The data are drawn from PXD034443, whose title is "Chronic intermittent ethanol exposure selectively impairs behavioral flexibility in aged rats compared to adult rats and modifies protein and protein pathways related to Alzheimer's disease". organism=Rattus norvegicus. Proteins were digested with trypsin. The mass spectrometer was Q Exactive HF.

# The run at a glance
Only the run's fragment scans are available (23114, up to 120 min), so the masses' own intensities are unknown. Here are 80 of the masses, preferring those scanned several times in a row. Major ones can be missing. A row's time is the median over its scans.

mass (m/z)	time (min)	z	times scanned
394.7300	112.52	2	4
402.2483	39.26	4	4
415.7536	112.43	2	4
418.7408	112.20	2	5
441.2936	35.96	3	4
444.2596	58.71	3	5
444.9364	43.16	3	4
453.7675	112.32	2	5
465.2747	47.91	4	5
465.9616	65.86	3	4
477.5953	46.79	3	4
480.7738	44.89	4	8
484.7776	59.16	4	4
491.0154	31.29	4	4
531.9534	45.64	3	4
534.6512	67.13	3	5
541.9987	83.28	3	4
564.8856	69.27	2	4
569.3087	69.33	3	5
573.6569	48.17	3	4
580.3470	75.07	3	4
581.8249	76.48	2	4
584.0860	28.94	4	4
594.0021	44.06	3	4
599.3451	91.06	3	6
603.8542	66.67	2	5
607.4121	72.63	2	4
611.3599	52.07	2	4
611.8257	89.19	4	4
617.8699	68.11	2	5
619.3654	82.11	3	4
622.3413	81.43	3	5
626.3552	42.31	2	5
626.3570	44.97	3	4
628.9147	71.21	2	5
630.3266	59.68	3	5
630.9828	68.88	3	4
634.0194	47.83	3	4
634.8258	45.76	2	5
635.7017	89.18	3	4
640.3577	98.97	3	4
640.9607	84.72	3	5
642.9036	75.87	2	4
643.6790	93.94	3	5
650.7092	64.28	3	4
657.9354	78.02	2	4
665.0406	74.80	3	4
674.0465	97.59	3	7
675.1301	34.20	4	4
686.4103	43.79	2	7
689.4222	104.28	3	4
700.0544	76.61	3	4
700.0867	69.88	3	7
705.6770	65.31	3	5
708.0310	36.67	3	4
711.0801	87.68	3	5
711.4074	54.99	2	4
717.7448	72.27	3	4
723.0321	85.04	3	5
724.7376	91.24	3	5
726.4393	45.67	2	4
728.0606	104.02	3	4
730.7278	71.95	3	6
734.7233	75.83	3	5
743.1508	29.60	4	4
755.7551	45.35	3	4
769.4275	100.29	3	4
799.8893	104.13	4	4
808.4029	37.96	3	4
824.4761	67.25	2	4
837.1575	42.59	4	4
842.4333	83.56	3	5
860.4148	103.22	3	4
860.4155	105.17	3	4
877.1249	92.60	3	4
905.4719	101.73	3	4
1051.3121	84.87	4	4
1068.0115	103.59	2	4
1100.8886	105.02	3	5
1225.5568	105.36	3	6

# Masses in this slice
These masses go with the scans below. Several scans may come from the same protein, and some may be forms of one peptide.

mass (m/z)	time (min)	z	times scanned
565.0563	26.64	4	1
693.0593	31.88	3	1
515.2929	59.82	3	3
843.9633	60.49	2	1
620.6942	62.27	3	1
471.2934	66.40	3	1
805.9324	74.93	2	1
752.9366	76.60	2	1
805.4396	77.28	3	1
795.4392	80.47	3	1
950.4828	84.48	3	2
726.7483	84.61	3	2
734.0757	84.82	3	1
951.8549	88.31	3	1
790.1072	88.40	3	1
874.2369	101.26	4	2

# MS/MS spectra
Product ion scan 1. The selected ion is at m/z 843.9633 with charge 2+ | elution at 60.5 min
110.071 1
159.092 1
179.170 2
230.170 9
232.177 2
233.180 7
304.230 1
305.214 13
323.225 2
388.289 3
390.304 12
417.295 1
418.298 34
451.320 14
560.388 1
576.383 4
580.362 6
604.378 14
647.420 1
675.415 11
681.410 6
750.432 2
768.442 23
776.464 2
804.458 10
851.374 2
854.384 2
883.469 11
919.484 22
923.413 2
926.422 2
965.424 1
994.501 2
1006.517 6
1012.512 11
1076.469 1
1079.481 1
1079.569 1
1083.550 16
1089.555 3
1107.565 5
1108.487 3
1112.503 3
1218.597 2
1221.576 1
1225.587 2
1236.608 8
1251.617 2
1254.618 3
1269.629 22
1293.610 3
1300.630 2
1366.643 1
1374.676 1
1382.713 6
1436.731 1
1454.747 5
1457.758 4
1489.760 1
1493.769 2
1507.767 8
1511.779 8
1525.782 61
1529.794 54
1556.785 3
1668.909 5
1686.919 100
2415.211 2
Ions assigned:
| m/z | ion |
|---|---|
| 1686.919 | parent |
| 418.298 | b1 |
| 768.442 | y4 |
| 1269.629 | y8 |
| 919.484 | b5 |
| 1083.550 | y7 |
| 604.378 | b2 |
| 451.320 | y1 |
| 305.214 | cleaved tag |
| 390.304 | a1 |
| 883.469 | y5 |
| 675.415 | b3 |
| 1012.512 | y6 |
| 804.458 | b4 |
| 1236.608 | b8 |
| 580.362 | y2 |
| 681.410 | y3 |
| 1006.517 | b6 |
| 1107.565 | b7 |
| 576.383 | a2 |
| 1089.555 | b7-H2O |
| 1218.597 | b8-H2O |
| 1251.617 | y8-H2O |
| 994.501 | y6-H2O |
| 776.464 | a4 |
| 750.432 | y4-H2O |
| 647.420 | a3 |
| 1079.569 | a7 |
| 159.092 | imm W |
Call: (tmtpro)-LWAEDSTEK(tmtpro)
Certainty: 99%
Other candidates: none

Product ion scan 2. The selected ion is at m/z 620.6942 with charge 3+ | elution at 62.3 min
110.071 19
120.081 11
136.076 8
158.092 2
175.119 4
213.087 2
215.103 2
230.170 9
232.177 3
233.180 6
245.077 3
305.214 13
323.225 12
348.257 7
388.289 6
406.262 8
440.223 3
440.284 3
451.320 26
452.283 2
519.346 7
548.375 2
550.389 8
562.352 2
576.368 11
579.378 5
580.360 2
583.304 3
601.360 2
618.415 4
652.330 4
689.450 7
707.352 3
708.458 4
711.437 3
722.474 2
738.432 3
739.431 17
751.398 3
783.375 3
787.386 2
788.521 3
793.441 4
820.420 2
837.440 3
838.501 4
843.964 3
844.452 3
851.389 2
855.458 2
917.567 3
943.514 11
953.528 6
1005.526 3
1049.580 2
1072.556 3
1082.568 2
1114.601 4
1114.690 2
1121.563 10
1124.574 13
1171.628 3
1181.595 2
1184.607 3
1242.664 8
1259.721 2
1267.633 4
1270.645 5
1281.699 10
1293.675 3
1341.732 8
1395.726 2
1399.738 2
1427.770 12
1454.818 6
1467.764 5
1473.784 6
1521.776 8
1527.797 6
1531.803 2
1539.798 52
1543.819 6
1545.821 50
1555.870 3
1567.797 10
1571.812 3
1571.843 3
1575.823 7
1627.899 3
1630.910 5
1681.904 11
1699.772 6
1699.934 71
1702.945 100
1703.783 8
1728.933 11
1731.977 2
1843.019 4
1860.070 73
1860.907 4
Ions assigned:
| m/z | ion |
|---|---|
| 1860.070 | parent |
| 451.320 | y1 |
| 305.214 | cleaved tag |
| 943.514 | y5 |
| 1281.699 | b9 |
| 406.262 | b1 |
| 1341.732 | y9 |
| 1242.664 | y8 |
| 689.450 | b4 |
| 519.346 | b2 |
| 1454.818 | y10 |
| 579.378 | y2 |
| 618.415 | b3 |
| 1171.628 | y7 |
| 1072.556 | y6 |
| 844.452 | y4 |
| 917.567 | b6 |
| 788.521 | b5 |
| 562.352 | y2-NH3 |
Call: (tmtpro)-TIVAVEVQDQK(tmtpro) and a sodium ion in place of a proton (+21.982 Da), position not fixed by the fragments
Certainty: 40%
Other candidates: none

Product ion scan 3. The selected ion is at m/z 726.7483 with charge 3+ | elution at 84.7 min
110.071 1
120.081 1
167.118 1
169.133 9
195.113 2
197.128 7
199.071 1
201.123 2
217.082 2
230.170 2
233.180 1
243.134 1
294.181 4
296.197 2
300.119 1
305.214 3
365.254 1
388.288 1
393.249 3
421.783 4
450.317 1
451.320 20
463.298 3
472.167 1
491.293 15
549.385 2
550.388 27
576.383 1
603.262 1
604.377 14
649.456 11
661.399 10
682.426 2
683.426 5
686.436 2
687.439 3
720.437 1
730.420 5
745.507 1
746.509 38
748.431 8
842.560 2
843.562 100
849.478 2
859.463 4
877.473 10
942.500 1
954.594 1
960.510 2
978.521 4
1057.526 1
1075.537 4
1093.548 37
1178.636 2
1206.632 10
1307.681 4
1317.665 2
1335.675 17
Ions assigned:
| m/z | ion |
|---|---|
| 843.562 | y5 |
| 746.509 | y4 |
| 1093.548 | b7 |
| 550.388 | y2 |
| 451.320 | y1 |
| 1335.675 | b9 |
| 491.293 | b1 |
| 604.377 | b2 |
| 649.456 | y3 |
| 661.399 | b3 |
| 877.473 | b5 |
| 1206.632 | b8 |
| 169.133 | internal-PV-CO |
| 748.431 | b4 |
| 197.128 | internal-PV |
| 730.420 | b4-H2O |
| 1075.537 | b7-H2O |
| 978.521 | b6 |
| 294.181 | internal-PPV |
| 859.463 | b5-H2O |
| 1307.681 | a9 |
| 305.214 | cleaved tag |
| 463.298 | a1 |
| 393.249 | internal-PPVV |
| 960.510 | b6-H2O |
| 195.113 | internal-PP |
| 217.082 | internal-SE |
| 1178.636 | a8 |
| 849.478 | a5 |
| 296.197 | internal-PVV |
| 1317.665 | b9-H2O |
| 954.594 | y6-H2O |
| 199.071 | internal-SE-H2O |
| 576.383 | a2 |
| 243.134 | internal-LE |
| 720.437 | a4 |
| 167.118 | internal-PP-CO |
Call: (tmtpro)-WIGSETDLEPPVVK(tmtpro)
Certainty: 99%
Other candidates: none

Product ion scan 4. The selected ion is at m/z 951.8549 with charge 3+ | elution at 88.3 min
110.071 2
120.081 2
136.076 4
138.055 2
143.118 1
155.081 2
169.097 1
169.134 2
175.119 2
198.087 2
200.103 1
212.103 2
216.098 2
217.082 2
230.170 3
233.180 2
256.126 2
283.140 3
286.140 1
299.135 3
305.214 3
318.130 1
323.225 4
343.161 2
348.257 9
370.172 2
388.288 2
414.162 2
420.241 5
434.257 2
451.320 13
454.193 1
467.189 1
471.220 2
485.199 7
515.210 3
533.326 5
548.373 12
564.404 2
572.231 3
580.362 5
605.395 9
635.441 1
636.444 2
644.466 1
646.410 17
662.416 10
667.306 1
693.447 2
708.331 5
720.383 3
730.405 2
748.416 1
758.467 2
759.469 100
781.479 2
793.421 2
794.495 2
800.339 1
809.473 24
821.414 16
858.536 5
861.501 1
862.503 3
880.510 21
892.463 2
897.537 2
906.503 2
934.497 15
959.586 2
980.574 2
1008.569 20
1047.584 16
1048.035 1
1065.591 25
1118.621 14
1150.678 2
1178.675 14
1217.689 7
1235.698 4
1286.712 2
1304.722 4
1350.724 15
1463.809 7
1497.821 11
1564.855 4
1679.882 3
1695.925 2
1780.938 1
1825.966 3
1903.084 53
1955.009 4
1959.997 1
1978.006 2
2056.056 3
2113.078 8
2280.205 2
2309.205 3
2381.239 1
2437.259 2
Ions assigned:
| m/z | ion |
|---|---|
| 759.469 | y5 |
| 1065.591 | b7 |
| 809.473 | b4 |
| 880.510 | b5 |
| 1008.569 | b6 |
| 646.410 | b3 |
| 1047.584 | b7-H2O |
| 1350.724 | b10 |
| 1178.675 | b8 |
| 451.320 | y1 |
| 548.373 | y2 |
| 662.416 | y4 |
| 605.395 | y3 |
| 1217.689 | b9-H2O |
| 1463.809 | b11 |
| 858.536 | y6 |
| 533.326 | b2 |
| 420.241 | b1 |
| 1564.855 | b12 |
| 136.076 | imm Y |
| 1235.698 | b9 |
| 305.214 | cleaved tag |
| 862.503 | b5-H2O |
| 1679.882 | b13 |
| 343.161 | internal-GLGD |
| 216.098 | internal-TN |
| 155.081 | internal-PG |
| 781.479 | a4 |
| 1150.678 | a8 |
| 198.087 | internal-TN-H2O |
| 217.082 | internal-TD |
| 212.103 | internal-PGG |
| 980.574 | a6 |
| 1978.006 | b16-H2O |
| 959.586 | y7 |
| 318.130 | internal-TDT |
| 286.140 | internal-LGD |
| 200.103 | internal-AQ |
| 1780.938 | b14 |
Call: (tmtpro)-DLLYAQGLGDITDTNTVPGGPK(tmtpro)
Certainty: 99%
Other candidates: none

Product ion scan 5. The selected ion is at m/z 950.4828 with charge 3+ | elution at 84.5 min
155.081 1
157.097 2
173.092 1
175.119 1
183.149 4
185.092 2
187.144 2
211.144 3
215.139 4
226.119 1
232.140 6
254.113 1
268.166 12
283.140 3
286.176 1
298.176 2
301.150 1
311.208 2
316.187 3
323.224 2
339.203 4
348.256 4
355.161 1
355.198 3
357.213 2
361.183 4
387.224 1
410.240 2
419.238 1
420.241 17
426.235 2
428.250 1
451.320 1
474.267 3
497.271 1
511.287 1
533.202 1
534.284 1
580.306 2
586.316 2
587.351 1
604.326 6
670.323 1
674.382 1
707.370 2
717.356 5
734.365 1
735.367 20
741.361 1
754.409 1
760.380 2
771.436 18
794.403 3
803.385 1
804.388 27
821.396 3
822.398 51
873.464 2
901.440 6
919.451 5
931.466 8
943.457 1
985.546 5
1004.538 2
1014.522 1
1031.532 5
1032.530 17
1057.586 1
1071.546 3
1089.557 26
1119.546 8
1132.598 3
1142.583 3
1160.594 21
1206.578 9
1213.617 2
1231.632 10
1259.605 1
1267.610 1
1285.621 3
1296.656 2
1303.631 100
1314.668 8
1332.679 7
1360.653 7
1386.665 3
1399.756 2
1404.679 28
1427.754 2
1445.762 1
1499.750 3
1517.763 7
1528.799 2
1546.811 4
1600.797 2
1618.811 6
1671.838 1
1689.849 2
Ions assigned:
| m/z | ion |
|---|---|
| 1303.631 | y12 |
| 822.398 | b5 |
| 1404.679 | y13 |
| 804.388 | b5-H2O |
| 1089.557 | b8 |
| 1160.594 | b9 |
| 735.367 | b4 |
| 771.436 | y7 |
| 420.241 | b1 |
| 1032.530 | b7 |
| 268.166 | internal-PLG |
| 1231.632 | b10 |
| 1206.578 | y11 |
| 931.466 | y8 |
| 1314.668 | b11-H2O |
| 1119.546 | y10 |
| 1517.763 | y14 |
| 1332.679 | b11 |
| 901.440 | b6-H2O |
| 604.326 | b3 |
| 1618.811 | y15 |
| 232.140 | y2 |
| 919.451 | b6 |
| 717.356 | b4-H2O |
| 339.203 | internal-PLGA |
| 215.139 | internal-TL |
| 183.149 | internal-PL-CO |
| 1546.811 | b13 |
| 361.183 | y3 |
| 1285.621 | y12-H2O |
| 1071.546 | b8-H2O |
| 474.267 | y4 |
| 1386.665 | y13-H2O |
| 1142.583 | b9-H2O |
| 1132.598 | a9 |
| 794.403 | a5 |
| 355.198 | internal-SPLG |
| 1499.750 | y14-H2O |
| 316.187 | internal-TLT |
| 211.144 | internal-PL |
| 1427.754 | b12-H2O |
| 1528.799 | b13-H2O |
| 185.092 | internal-PS |
| 707.370 | a4 |
| 298.176 | internal-SPL |
| 1213.617 | b10-H2O |
| 1004.538 | a7 |
| 1689.849 | y16 |
| 187.144 | internal-TL-CO |
| 410.240 | internal-PLGAA |
| 1600.797 | y15-H2O |
| 157.097 | internal-PS-CO |
| 357.213 | internal-AATL |
| 586.316 | b3-H2O |
| 1014.522 | y20²⁺ |
| 1445.762 | b12 |
| 155.081 | internal-AT-H2O |
| 754.409 | y7-NH3 |
| 1671.838 | y16-H2O |
| 674.382 | y6 |
| 175.119 | y1 |
| 511.287 | internal-PLGAAT |
| 173.092 | internal-AT |
| 301.150 | internal-GAAT |
| 387.224 | internal-ATLT |
| 286.176 | internal-ATL |
| 587.351 | y5 |
| 533.202 | internal-PSSTC(cam) |
Call: (tmtpro)-DPSMSPLGAATLTPSSTC(cam)PSLIEGR
Certainty: 99%
Other candidates: none

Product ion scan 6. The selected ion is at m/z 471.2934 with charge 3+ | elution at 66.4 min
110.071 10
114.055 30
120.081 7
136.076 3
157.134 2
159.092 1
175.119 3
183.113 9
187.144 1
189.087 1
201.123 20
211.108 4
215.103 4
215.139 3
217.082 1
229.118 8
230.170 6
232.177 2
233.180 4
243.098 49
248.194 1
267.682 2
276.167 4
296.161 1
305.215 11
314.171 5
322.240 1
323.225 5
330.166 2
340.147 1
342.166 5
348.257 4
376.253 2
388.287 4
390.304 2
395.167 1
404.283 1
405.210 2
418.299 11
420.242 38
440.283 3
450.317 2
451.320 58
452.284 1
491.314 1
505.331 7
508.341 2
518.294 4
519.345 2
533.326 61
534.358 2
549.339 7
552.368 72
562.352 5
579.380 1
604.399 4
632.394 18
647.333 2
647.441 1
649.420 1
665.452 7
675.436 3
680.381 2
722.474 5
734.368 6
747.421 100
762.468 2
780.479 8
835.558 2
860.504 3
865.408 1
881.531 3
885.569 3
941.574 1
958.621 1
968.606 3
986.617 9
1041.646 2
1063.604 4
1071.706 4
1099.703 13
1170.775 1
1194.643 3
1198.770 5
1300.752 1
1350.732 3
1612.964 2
Ions assigned:
| m/z | ion |
|---|---|
| 747.421 | b4 |
| 552.368 | y2 |
| 533.326 | b2 |
| 451.320 | y1 |
| 420.242 | b1 |
| 201.123 | internal-DI-CO |
| 632.394 | b3 |
| 305.215 | cleaved tag |
| 780.479 | y4 |
| 229.118 | internal-DI |
| 505.331 | a2 |
| 665.452 | y3 |
| 604.399 | a3 |
| 215.103 | internal-VD |
| 860.504 | b5 |
| 215.139 | internal-IT |
| 267.682 | y2-H2O²⁺ |
| 762.468 | y4-H2O |
| 330.166 | internal-DIT |
| 534.358 | y2-H2O |
| 187.144 | internal-IT-CO |
| 647.441 | y3-H2O |
Call: (tmtpro)-DLVDITK(tmtpro)
Certainty: 99%
Other candidates: none

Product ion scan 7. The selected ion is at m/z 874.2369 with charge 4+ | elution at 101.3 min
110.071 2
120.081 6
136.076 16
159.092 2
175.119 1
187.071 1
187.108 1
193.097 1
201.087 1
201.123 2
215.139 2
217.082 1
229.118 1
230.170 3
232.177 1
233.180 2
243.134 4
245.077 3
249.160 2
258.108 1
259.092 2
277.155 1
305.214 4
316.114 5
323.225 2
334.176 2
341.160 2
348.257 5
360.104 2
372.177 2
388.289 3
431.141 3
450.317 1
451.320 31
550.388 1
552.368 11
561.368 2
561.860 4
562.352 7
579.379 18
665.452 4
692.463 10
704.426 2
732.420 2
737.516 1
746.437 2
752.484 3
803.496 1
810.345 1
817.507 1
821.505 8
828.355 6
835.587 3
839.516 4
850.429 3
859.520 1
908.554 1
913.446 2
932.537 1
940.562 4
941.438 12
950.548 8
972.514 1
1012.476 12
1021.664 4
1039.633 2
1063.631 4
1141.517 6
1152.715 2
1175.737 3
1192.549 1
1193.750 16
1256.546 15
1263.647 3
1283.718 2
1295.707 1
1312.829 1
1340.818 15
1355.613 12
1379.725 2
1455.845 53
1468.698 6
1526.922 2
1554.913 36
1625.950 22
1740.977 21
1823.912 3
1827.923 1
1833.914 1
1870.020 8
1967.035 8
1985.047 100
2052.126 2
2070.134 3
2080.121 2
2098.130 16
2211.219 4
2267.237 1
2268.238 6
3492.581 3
Ions assigned:
| m/z | ion |
|---|---|
| 1985.047 | b13 |
| 1455.845 | b8 |
| 1554.913 | b9 |
| 451.320 | y1 |
| 1625.950 | b10 |
| 1740.977 | b11 |
| 579.379 | y2 |
| 2098.130 | b14 |
| 136.076 | imm Y |
| 1193.750 | b6 |
| 1340.818 | b7 |
| 692.463 | y3 |
| 1967.035 | b13-H2O |
| 1870.020 | b12 |
| 950.548 | y5 |
| 821.505 | y4 |
| 562.352 | y2-NH3 |
| 2268.238 | b16 |
| 120.081 | imm F |
| 316.114 | internal-ADE |
| 1063.631 | y6 |
| 305.214 | cleaved tag |
| 1021.664 | b4 |
| 243.134 | internal-LE |
| 2211.219 | b15 |
| 561.860 | b5²⁺ |
| 1175.737 | b6-H2O |
| 2070.134 | a14 |
| 431.141 | internal-ADED |
| 245.077 | internal-DE |
| 1283.718 | y8 |
| 215.139 | internal-LE-CO |
| 360.104 | internal-DED |
| 561.368 | y2-H2O |
| 259.092 | internal-EE |
| 2080.121 | b14-H2O |
| 201.123 | internal-DI-CO |
| 334.176 | internal-LGY |
| 1526.922 | a9 |
| 746.437 | y10-H2O²⁺ |
| 372.177 | internal-LEE |
| 249.160 | internal-YL-CO |
| 1312.829 | a7 |
| 932.537 | y5-H2O |
| 737.516 | b1 |
| 217.082 | internal-DE-CO |
| 277.155 | internal-YL |
| 229.118 | internal-DI |
| 187.071 | internal-AD |
| 803.496 | y4-H2O |
Call: (tmtpro)-K(tmtpro)VGQTAFDVADEDILGYLEELQK(tmtpro)
Certainty: 99%
Other candidates: none

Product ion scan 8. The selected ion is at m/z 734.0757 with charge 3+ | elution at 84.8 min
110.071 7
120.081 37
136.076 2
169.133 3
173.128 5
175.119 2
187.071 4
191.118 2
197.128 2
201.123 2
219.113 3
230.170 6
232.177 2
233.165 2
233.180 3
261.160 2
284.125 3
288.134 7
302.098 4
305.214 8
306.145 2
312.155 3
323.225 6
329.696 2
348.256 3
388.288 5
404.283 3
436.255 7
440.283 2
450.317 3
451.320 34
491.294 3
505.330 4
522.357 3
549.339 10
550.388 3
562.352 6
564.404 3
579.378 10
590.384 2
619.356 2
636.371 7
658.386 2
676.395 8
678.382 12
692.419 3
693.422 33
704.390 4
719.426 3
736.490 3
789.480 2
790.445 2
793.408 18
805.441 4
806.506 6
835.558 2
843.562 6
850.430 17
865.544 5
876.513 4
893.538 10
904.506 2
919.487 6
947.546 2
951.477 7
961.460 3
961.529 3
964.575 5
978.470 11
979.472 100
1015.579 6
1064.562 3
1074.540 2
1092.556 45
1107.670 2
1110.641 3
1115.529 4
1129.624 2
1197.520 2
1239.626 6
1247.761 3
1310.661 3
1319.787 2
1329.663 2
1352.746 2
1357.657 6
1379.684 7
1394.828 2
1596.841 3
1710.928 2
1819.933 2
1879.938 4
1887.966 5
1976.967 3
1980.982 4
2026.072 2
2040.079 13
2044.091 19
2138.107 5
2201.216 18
Ions assigned:
| m/z | ion |
|---|---|
| 451.320 | y1 |
| 305.214 | cleaved tag |
| 1357.657 | b9 |
| 843.562 | y5 |
| 491.294 | b1 |
| 550.388 | y2 |
| 1596.841 | y12 |
| 1329.663 | a9 |
| 1107.670 | y7 |
Call: (tmtpro)-WIGSETDLEPPVVK(tmtpro) and a sodium ion in place of a proton (+21.982 Da), position not fixed by the fragments
Certainty: 30%
Other candidates: none

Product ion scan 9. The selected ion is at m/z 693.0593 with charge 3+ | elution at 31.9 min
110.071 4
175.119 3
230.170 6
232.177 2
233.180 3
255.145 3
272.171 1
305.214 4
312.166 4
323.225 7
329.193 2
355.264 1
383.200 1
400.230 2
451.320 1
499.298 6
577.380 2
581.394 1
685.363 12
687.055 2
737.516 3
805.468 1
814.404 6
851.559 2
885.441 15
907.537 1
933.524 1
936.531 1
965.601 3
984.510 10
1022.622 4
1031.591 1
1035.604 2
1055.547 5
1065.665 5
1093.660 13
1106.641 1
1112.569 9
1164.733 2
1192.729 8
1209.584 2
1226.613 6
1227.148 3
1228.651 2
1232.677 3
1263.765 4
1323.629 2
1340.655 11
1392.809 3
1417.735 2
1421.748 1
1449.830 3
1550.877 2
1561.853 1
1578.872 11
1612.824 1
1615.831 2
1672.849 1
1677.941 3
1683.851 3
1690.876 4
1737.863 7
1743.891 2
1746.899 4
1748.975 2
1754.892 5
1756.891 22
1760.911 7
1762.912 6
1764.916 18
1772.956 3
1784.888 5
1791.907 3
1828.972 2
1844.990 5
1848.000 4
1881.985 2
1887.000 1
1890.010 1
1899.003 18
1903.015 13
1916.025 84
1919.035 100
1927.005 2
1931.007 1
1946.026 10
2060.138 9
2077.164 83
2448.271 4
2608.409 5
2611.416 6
Ions assigned:
| m/z | ion |
|---|---|
| 2077.164 | parent |
| 885.441 | y9 |
| 1093.660 | b5 |
| 685.363 | y7 |
| 1340.655 | y14 |
| 1578.872 | b10 |
| 984.510 | y10 |
| 1112.569 | y12 |
| 1192.729 | b6 |
| 1226.613 | y13 |
| 499.298 | y5 |
| 814.404 | y8 |
| 1055.547 | y11 |
| 1065.665 | a5 |
| 1022.622 | b4 |
| 312.166 | y3-NH3 |
| 305.214 | cleaved tag |
| 1263.765 | b7 |
| 255.145 | y2-NH3 |
| 1392.809 | b8 |
| 1677.941 | b11 |
| 1449.830 | b9 |
| 965.601 | b3 |
| 175.119 | y1 |
| 737.516 | b1 |
| 687.055 | parent-H2O³⁺ |
| 329.193 | y3 |
| 1323.629 | y14-NH3 |
| 851.559 | b2 |
| 1550.877 | a10 |
| 1748.975 | b12 |
| 1209.584 | y13-NH3 |
| 400.230 | y4 |
| 1164.733 | a6 |
| 383.200 | y4-NH3 |
| 272.171 | y2 |
| 1561.853 | b10-NH3 |
Call: (tmtpro)-K(tmtpro)NNGAVAEGEVAGPR
Certainty: 99%
Other candidates: none

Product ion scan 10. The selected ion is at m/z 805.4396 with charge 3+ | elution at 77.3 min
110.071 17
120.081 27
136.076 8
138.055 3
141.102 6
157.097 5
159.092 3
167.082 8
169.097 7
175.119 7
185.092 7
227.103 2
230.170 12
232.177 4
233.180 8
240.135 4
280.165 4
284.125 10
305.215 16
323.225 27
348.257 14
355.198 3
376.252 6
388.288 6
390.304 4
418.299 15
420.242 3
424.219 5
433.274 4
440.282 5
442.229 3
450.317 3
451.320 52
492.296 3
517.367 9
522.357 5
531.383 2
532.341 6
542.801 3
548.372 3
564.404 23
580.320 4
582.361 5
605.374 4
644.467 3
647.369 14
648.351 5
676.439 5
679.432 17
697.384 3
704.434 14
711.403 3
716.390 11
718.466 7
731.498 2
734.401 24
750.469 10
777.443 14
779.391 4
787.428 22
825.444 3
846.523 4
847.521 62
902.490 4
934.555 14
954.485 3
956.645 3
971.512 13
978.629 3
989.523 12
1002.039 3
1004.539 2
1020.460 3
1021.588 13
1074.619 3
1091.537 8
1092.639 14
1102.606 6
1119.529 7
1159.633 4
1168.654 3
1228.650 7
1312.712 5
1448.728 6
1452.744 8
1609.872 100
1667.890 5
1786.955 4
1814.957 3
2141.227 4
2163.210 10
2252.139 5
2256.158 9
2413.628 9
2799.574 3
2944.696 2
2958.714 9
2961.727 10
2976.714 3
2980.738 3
Ions assigned:
| m/z | ion |
|---|---|
| 1609.872 | y13 |
| 847.521 | y5 |
| 451.320 | y1 |
| 120.081 | imm F |
| 734.401 | b5 |
| 564.404 | y2 |
| 787.428 | b6-H2O |
| 679.432 | y3 |
| 305.215 | cleaved tag |
| 348.257 | a1 |
| 934.555 | y6 |
| 647.369 | b4 |
| 971.512 | b8-H2O |
| 1021.588 | y7 |
| 989.523 | b8 |
| 716.390 | b5-H2O |
| 284.125 | internal-PAD |
| 750.469 | y4 |
| 167.082 | internal-PS-H2O |
| 169.097 | internal-AP |
| 185.092 | internal-PS |
| 1228.650 | b11-H2O |
| 532.341 | b3 |
| 141.102 | internal-AP-CO |
| 1102.606 | b9 |
| 376.252 | b1 |
| 1312.712 | y10 |
| 157.097 | internal-GV |
| 902.490 | b7 |
| 1159.633 | b10 |
| 433.274 | b2 |
| 355.198 | internal-PSLG |
| 442.229 | internal-PSLGS |
| 1168.654 | y8 |
| 1074.619 | a9 |
Call: (tmtpro)-AGVDSAPSLGSFSSPADIK(tmtpro)
Certainty: 99%
Other candidates: none

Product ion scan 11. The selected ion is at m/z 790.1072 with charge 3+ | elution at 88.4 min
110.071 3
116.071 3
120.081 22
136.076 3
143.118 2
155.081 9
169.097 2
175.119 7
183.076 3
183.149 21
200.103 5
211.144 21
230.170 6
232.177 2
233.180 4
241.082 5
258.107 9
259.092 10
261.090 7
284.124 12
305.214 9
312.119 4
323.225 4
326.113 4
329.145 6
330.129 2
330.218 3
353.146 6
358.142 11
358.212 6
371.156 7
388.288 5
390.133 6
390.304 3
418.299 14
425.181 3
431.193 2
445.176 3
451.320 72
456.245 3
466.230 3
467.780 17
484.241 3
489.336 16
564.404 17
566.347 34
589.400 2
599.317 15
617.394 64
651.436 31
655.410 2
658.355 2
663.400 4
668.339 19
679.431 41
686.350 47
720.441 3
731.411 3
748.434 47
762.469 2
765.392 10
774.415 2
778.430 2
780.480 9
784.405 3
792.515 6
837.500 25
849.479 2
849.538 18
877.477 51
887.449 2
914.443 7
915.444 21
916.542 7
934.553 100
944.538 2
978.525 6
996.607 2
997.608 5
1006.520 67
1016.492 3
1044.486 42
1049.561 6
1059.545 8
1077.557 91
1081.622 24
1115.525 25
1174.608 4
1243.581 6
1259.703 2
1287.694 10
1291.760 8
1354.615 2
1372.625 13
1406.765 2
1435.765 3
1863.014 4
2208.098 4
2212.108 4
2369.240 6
Ions assigned:
| m/z | ion |
|---|---|
| 934.553 | y6 |
| 1077.557 | b7 |
| 451.320 | y1 |
| 1006.520 | b6 |
| 617.394 | b3 |
| 877.477 | b5 |
| 748.434 | b4 |
| 651.436 | y3 |
| 837.500 | y5 |
| 1081.622 | y7 |
| 120.081 | imm F |
| 211.144 | internal-PL |
| 183.149 | internal-PL-CO |
| 467.780 | y6²⁺ |
| 564.404 | y2 |
| 489.336 | b2 |
| 418.299 | b1 |
| 284.124 | internal-PGE |
| 1287.694 | b9 |
| 259.092 | internal-EE |
| 155.081 | internal-PG |
| 780.480 | y4 |
| 305.214 | cleaved tag |
| 1291.760 | y9 |
| 1059.545 | b7-H2O |
| 261.090 | internal-ME |
| 916.542 | y6-H2O |
| 371.156 | internal-PGES |
| 358.212 | internal-PLF |
| 978.525 | a6 |
| 1049.561 | a7 |
| 390.133 | internal-MEE |
| 200.103 | internal-AQ |
| 241.082 | internal-EE-H2O |
| 1174.608 | b8 |
| 312.119 | internal-EEA-H2O |
| 731.411 | b4-NH3 |
| 390.304 | a1 |
| 720.441 | a4 |
| 484.241 | internal-PGESI |
| 330.129 | internal-EEA |
| 589.400 | a3 |
| 1259.703 | a9 |
| 762.469 | y4-H2O |
| 169.097 | internal-AP |
| 431.193 | internal-FPGE |
| 849.479 | a5 |
Call: (tmtpro)-LAQMEEAPLFPGESIK(tmtpro)
Certainty: 99%
Other candidates: none
Likely co-fragmented peptide: (tmtpro)-YMSPMEAQEFGILDK(tmtpro), 3+, precursor 789.75. Ions: y2 566.347, b2 599.317, y3 679.431, b3 686.350, y4 792.515, y5 849.538, b5 914.443, y6 996.607

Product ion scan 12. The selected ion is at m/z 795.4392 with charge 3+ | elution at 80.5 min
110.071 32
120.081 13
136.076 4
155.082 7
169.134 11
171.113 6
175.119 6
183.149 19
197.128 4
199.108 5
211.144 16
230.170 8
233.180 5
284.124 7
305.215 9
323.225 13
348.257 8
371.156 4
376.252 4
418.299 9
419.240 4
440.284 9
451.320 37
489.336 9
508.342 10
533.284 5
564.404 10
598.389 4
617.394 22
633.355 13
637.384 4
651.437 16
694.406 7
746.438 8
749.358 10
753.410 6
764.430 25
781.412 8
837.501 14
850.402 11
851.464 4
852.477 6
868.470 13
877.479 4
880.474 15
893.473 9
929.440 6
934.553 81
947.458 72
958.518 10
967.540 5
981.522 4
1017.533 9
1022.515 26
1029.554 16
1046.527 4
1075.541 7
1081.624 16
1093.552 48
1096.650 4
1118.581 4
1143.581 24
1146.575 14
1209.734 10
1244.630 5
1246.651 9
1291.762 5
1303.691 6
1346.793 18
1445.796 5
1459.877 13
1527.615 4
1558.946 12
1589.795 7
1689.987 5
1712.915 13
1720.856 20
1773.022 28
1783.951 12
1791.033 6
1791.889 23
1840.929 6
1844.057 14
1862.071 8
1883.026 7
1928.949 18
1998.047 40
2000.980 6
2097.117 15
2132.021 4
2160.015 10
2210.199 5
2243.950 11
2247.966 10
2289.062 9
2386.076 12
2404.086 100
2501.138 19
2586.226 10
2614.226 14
Against scan 11, the neutral mass is about 16.00 Da heavier. Shared peaks include that scan's b3, y1, y2, y3, y5, y6, y7 and y9. Shifted by that mass: that scan's b4 to 764.430, b5 to 893.473, b6 to 1022.515, b7 to 1093.552, b9 to 1303.691.
Ions assigned:
| m/z | ion |
|---|---|
| 934.553 | y6 |
| 1093.552 | b7 |
| 451.320 | y1 |
| 1022.515 | b6 |
| 764.430 | b4 |
| 617.394 | b3 |
| 1081.624 | y7 |
| 1029.554 | b7-CH4SO |
| 651.437 | y3 |
| 837.501 | y5 |
| 120.081 | imm F |
| 958.518 | b6-CH4SO |
| 564.404 | y2 |
| 305.215 | cleaved tag |
| 893.473 | b5 |
| 418.299 | b1 |
| 489.336 | b2 |
| 284.124 | internal-PGE |
| 1075.541 | b7-H2O |
| 1303.691 | b9 |
| 1291.762 | y9 |
| 637.384 | y9-H2O²⁺ |
| 371.156 | internal-PGES |
Call: (tmtpro)-LAQM(ox)EEAPLFPGESIK(tmtpro)
Certainty: 99%
Other candidates: none

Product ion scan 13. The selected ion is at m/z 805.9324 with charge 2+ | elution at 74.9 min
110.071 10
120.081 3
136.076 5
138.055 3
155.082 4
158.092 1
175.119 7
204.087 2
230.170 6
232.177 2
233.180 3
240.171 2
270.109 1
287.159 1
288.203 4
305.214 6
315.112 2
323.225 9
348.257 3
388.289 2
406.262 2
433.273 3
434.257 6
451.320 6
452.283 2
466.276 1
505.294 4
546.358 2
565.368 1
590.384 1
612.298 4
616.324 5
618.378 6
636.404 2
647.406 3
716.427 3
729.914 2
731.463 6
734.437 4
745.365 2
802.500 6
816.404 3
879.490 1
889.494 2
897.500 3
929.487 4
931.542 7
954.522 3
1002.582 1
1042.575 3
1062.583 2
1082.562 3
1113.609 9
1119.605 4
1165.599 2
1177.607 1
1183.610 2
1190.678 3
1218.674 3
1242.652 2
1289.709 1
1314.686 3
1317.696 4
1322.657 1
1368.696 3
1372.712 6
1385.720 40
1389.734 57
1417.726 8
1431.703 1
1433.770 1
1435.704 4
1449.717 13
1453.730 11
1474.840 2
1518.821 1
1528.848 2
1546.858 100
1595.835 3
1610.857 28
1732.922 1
Ions assigned:
| m/z | ion |
|---|---|
| 1610.857 | parent |
| 1113.609 | y11-CH4SO |
| 931.542 | b6 |
| 175.119 | y1 |
| 434.257 | b1 |
| 618.378 | b3 |
| 731.463 | b4 |
| 305.214 | cleaved tag |
| 802.500 | b5 |
| 616.324 | y6-CH4SO |
| 1119.605 | b8 |
| 505.294 | b2 |
| 929.487 | y9-CH4SO |
| 1042.575 | y10-CH4SO |
| 816.404 | y8-CH4SO |
| 1190.678 | a9 |
| 1218.674 | b9 |
| 1062.583 | b7 |
| 406.262 | a1 |
| 745.365 | y7-CH4SO |
| 1289.709 | b10 |
| 1177.607 | y11 |
| 158.092 | y1-NH3 |
| 590.384 | a3 |
Call: (tmtpro)-EALLAEMGVAM(ox)R
Certainty: 90%
Other candidates: none

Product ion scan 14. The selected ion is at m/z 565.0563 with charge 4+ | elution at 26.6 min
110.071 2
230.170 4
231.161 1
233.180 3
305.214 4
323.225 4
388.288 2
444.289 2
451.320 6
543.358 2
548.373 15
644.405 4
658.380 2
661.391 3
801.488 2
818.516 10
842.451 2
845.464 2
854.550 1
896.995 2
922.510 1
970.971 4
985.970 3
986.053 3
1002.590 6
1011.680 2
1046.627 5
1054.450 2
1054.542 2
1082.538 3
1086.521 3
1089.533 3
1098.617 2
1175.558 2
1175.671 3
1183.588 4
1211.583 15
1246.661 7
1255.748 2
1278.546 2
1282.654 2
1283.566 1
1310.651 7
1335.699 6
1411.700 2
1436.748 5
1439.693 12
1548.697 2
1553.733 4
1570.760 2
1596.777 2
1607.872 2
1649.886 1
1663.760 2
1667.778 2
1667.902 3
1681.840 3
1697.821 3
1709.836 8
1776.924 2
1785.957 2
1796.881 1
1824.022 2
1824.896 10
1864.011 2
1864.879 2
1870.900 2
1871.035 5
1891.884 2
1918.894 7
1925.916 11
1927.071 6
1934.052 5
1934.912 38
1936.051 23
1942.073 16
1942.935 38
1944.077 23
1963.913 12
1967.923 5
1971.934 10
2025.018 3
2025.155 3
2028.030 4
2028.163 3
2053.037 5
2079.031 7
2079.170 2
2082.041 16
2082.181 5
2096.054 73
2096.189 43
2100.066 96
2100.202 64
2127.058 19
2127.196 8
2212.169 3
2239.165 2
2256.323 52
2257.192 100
Ions assigned:
| m/z | ion |
|---|---|
| 2257.192 | parent |
| 1211.583 | b7 |
| 548.373 | y2 |
| 1439.693 | b9 |
| 818.516 | y4 |
| 1709.836 | b11 |
| 1310.651 | b8 |
| 451.320 | y1 |
| 1335.699 | y8 |
| 1436.748 | y9 |
| 1046.627 | y6 |
| 644.405 | b3-NH3 |
| 1183.588 | a7 |
| 305.214 | cleaved tag |
| 1553.733 | b10 |
| 1681.840 | a11 |
| 1082.538 | b6 |
| 1175.671 | y7 |
| 1697.821 | y11 |
| 1596.777 | y10 |
| 1411.700 | a9 |
| 543.358 | b2-NH3 |
| 1054.542 | a6 |
| 801.488 | y4-NH3 |
| 1282.654 | a8 |
| 1796.881 | y12 |
| 231.161 | b1²⁺ |
| 922.510 | b5 |
Call: (tmtpro)-RVTC(cam)TC(cam)EVENRPK(tmtpro)
Certainty: 90%
Other candidates: none

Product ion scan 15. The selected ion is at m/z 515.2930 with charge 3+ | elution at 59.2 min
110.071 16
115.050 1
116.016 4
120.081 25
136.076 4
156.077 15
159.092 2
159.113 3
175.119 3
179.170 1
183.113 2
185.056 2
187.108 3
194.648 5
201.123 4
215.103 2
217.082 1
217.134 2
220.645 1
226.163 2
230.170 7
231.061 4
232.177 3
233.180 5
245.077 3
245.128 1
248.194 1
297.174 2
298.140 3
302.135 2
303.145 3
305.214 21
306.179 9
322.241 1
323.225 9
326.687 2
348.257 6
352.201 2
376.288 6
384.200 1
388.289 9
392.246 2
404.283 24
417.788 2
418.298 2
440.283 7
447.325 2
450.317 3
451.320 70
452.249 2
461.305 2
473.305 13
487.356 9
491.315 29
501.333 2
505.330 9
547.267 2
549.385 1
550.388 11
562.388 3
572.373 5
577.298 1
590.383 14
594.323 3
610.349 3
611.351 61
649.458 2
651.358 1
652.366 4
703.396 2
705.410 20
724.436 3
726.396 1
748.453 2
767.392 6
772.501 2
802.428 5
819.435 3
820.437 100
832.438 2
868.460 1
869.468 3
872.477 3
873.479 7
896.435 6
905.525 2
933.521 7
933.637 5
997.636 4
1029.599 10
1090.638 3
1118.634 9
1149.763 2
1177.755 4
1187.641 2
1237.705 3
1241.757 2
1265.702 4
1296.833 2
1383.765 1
Ions assigned:
| m/z | ion |
|---|---|
| 820.437 | b5 |
| 451.320 | y1 |
| 611.351 | y2 |
| 491.315 | b2 |
| 404.283 | b1 |
| 305.214 | cleaved tag |
| 705.410 | b4 |
| 590.383 | b3 |
| 473.305 | b2-H2O |
| 306.179 | y2²⁺ |
| 933.521 | b6 |
| 376.288 | a1 |
| 802.428 | b5-H2O |
| 572.373 | b3-H2O |
| 231.061 | internal-DD |
| 562.388 | a3 |
| 159.113 | internal-SV-CO |
| 724.436 | y3 |
| 594.323 | y2-NH3 |
| 187.108 | internal-SV |
| 905.525 | a6 |
| 302.135 | internal-SVD |
| 226.163 | y1²⁺ |
| 215.103 | internal-VD |
Call: (tmtpro)-VSVDDLC(cam)K(tmtpro)
Certainty: 99%
Other candidates: none

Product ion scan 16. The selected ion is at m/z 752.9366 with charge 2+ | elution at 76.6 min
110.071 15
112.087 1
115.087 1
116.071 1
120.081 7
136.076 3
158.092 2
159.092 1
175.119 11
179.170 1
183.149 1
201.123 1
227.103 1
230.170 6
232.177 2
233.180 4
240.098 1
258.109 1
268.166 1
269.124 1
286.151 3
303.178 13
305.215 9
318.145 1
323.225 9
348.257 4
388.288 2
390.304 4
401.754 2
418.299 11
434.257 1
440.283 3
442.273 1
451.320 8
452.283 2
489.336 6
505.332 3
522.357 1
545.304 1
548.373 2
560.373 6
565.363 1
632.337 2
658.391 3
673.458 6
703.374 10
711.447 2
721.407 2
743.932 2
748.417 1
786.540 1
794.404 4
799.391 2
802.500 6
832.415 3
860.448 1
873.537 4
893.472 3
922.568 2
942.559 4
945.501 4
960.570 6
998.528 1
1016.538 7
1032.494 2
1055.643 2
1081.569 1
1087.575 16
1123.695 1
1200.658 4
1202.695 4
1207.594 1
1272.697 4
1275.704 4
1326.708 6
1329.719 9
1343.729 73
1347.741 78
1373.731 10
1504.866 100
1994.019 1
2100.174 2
Ions assigned:
| m/z | ion |
|---|---|
| 1504.866 | parent |
| 1087.575 | y10 |
| 303.178 | y2 |
| 175.119 | y1 |
| 418.299 | b1 |
| 703.374 | y6 |
| 305.215 | cleaved tag |
| 1016.538 | y9 |
| 960.570 | b7 |
| 802.500 | b5 |
| 673.458 | b4 |
| 560.373 | b3 |
| 489.336 | b2 |
| 873.537 | b6 |
| 390.304 | a1 |
| 945.501 | y8 |
| 942.559 | b7-H2O |
| 1202.695 | b9 |
| 832.415 | y7 |
| 286.151 | y2-NH3 |
| 158.092 | y1-NH3 |
| 1055.643 | b8-H2O |
| 743.932 | parent-H2O²⁺ |
| 632.337 | y5 |
| 545.304 | y4 |
| 112.087 | imm R-NH3 |
| 998.528 | y9-H2O |
Call: (tmtpro)-LAALEASIEQR
Certainty: 99%
Other candidates: none

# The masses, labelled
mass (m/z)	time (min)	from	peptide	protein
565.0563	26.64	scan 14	(tmtpro)-RVTC(cam)TC(cam)EVENRPK(tmtpro)	Chn3
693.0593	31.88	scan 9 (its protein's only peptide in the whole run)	(tmtpro)-K(tmtpro)NNGAVAEGEVAGPR	Lingo2 (rests on one peptide)
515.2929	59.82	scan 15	(tmtpro)-VSVDDLC(cam)K(tmtpro)	Smg1
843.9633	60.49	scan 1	(tmtpro)-LWAEDSTEK(tmtpro)	Ppp1r12a
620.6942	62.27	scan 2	(tmtpro)-TIVAVEVQDQK(tmtpro) with a sodium ion in place of a proton (+21.982 Da); the site is not settled (only a guess)	Kif1a, if the peptide is right
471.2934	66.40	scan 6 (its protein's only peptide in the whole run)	(tmtpro)-DLVDITK(tmtpro)	Gtf2f2 (rests on one peptide)
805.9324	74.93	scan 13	(tmtpro)-EALLAEMGVAM(ox)R	Kif1a
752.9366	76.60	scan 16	(tmtpro)-LAALEASIEQR	Smg1
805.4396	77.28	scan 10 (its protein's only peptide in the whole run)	(tmtpro)-AGVDSAPSLGSFSSPADIK(tmtpro)	Tns3 (rests on one peptide)
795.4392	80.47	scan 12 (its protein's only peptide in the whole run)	(tmtpro)-LAQM(ox)EEAPLFPGESIK(tmtpro)	Mtmr1 (rests on one peptide)
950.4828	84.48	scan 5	(tmtpro)-DPSMSPLGAATLTPSSTC(cam)PSLIEGR	Kif1a
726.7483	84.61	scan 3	(tmtpro)-WIGSETDLEPPVVK(tmtpro)	Ppp1r12a
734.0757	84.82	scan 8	(tmtpro)-WIGSETDLEPPVVK(tmtpro), carrying a sodium ion in place of a proton (+21.982 Da) at an undetermined site (only a guess)	Ppp1r12a, if the peptide is right
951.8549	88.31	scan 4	(tmtpro)-DLLYAQGLGDITDTNTVPGGPK(tmtpro)	Kif1a
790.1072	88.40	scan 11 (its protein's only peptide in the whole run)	(tmtpro)-LAQMEEAPLFPGESIK(tmtpro)	Mtmr1 (rests on one peptide)
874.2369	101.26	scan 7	(tmtpro)-K(tmtpro)VGQTAFDVADEDILGYLEELQK(tmtpro)	Ppp1r12a

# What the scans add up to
- Scans 1, 3 and 7: 3 peptides of Protein phosphatase 1 regulatory subunit 12A (Ppp1r12a, Q10728). These scans cover residues 17-30, 263-285 and 613-621 of its 1032 residues. Scan 8 may belong here too.
- Scans 4, 5 and 13: 3 peptides of Kinesin-like protein KIF1A (Kif1a, F1M4A4). These scans cover residues 381-402, 475-486 and 1508-1532 of its 1707 residues. Scan 2 may belong here too.
- Scans 15 and 16: 2 peptides of Serine/threonine-protein kinase SMG1 (Smg1, A0A8I6GK52). These scans cover residues 3130-3137 and 3247-3257 of its 3658 residues.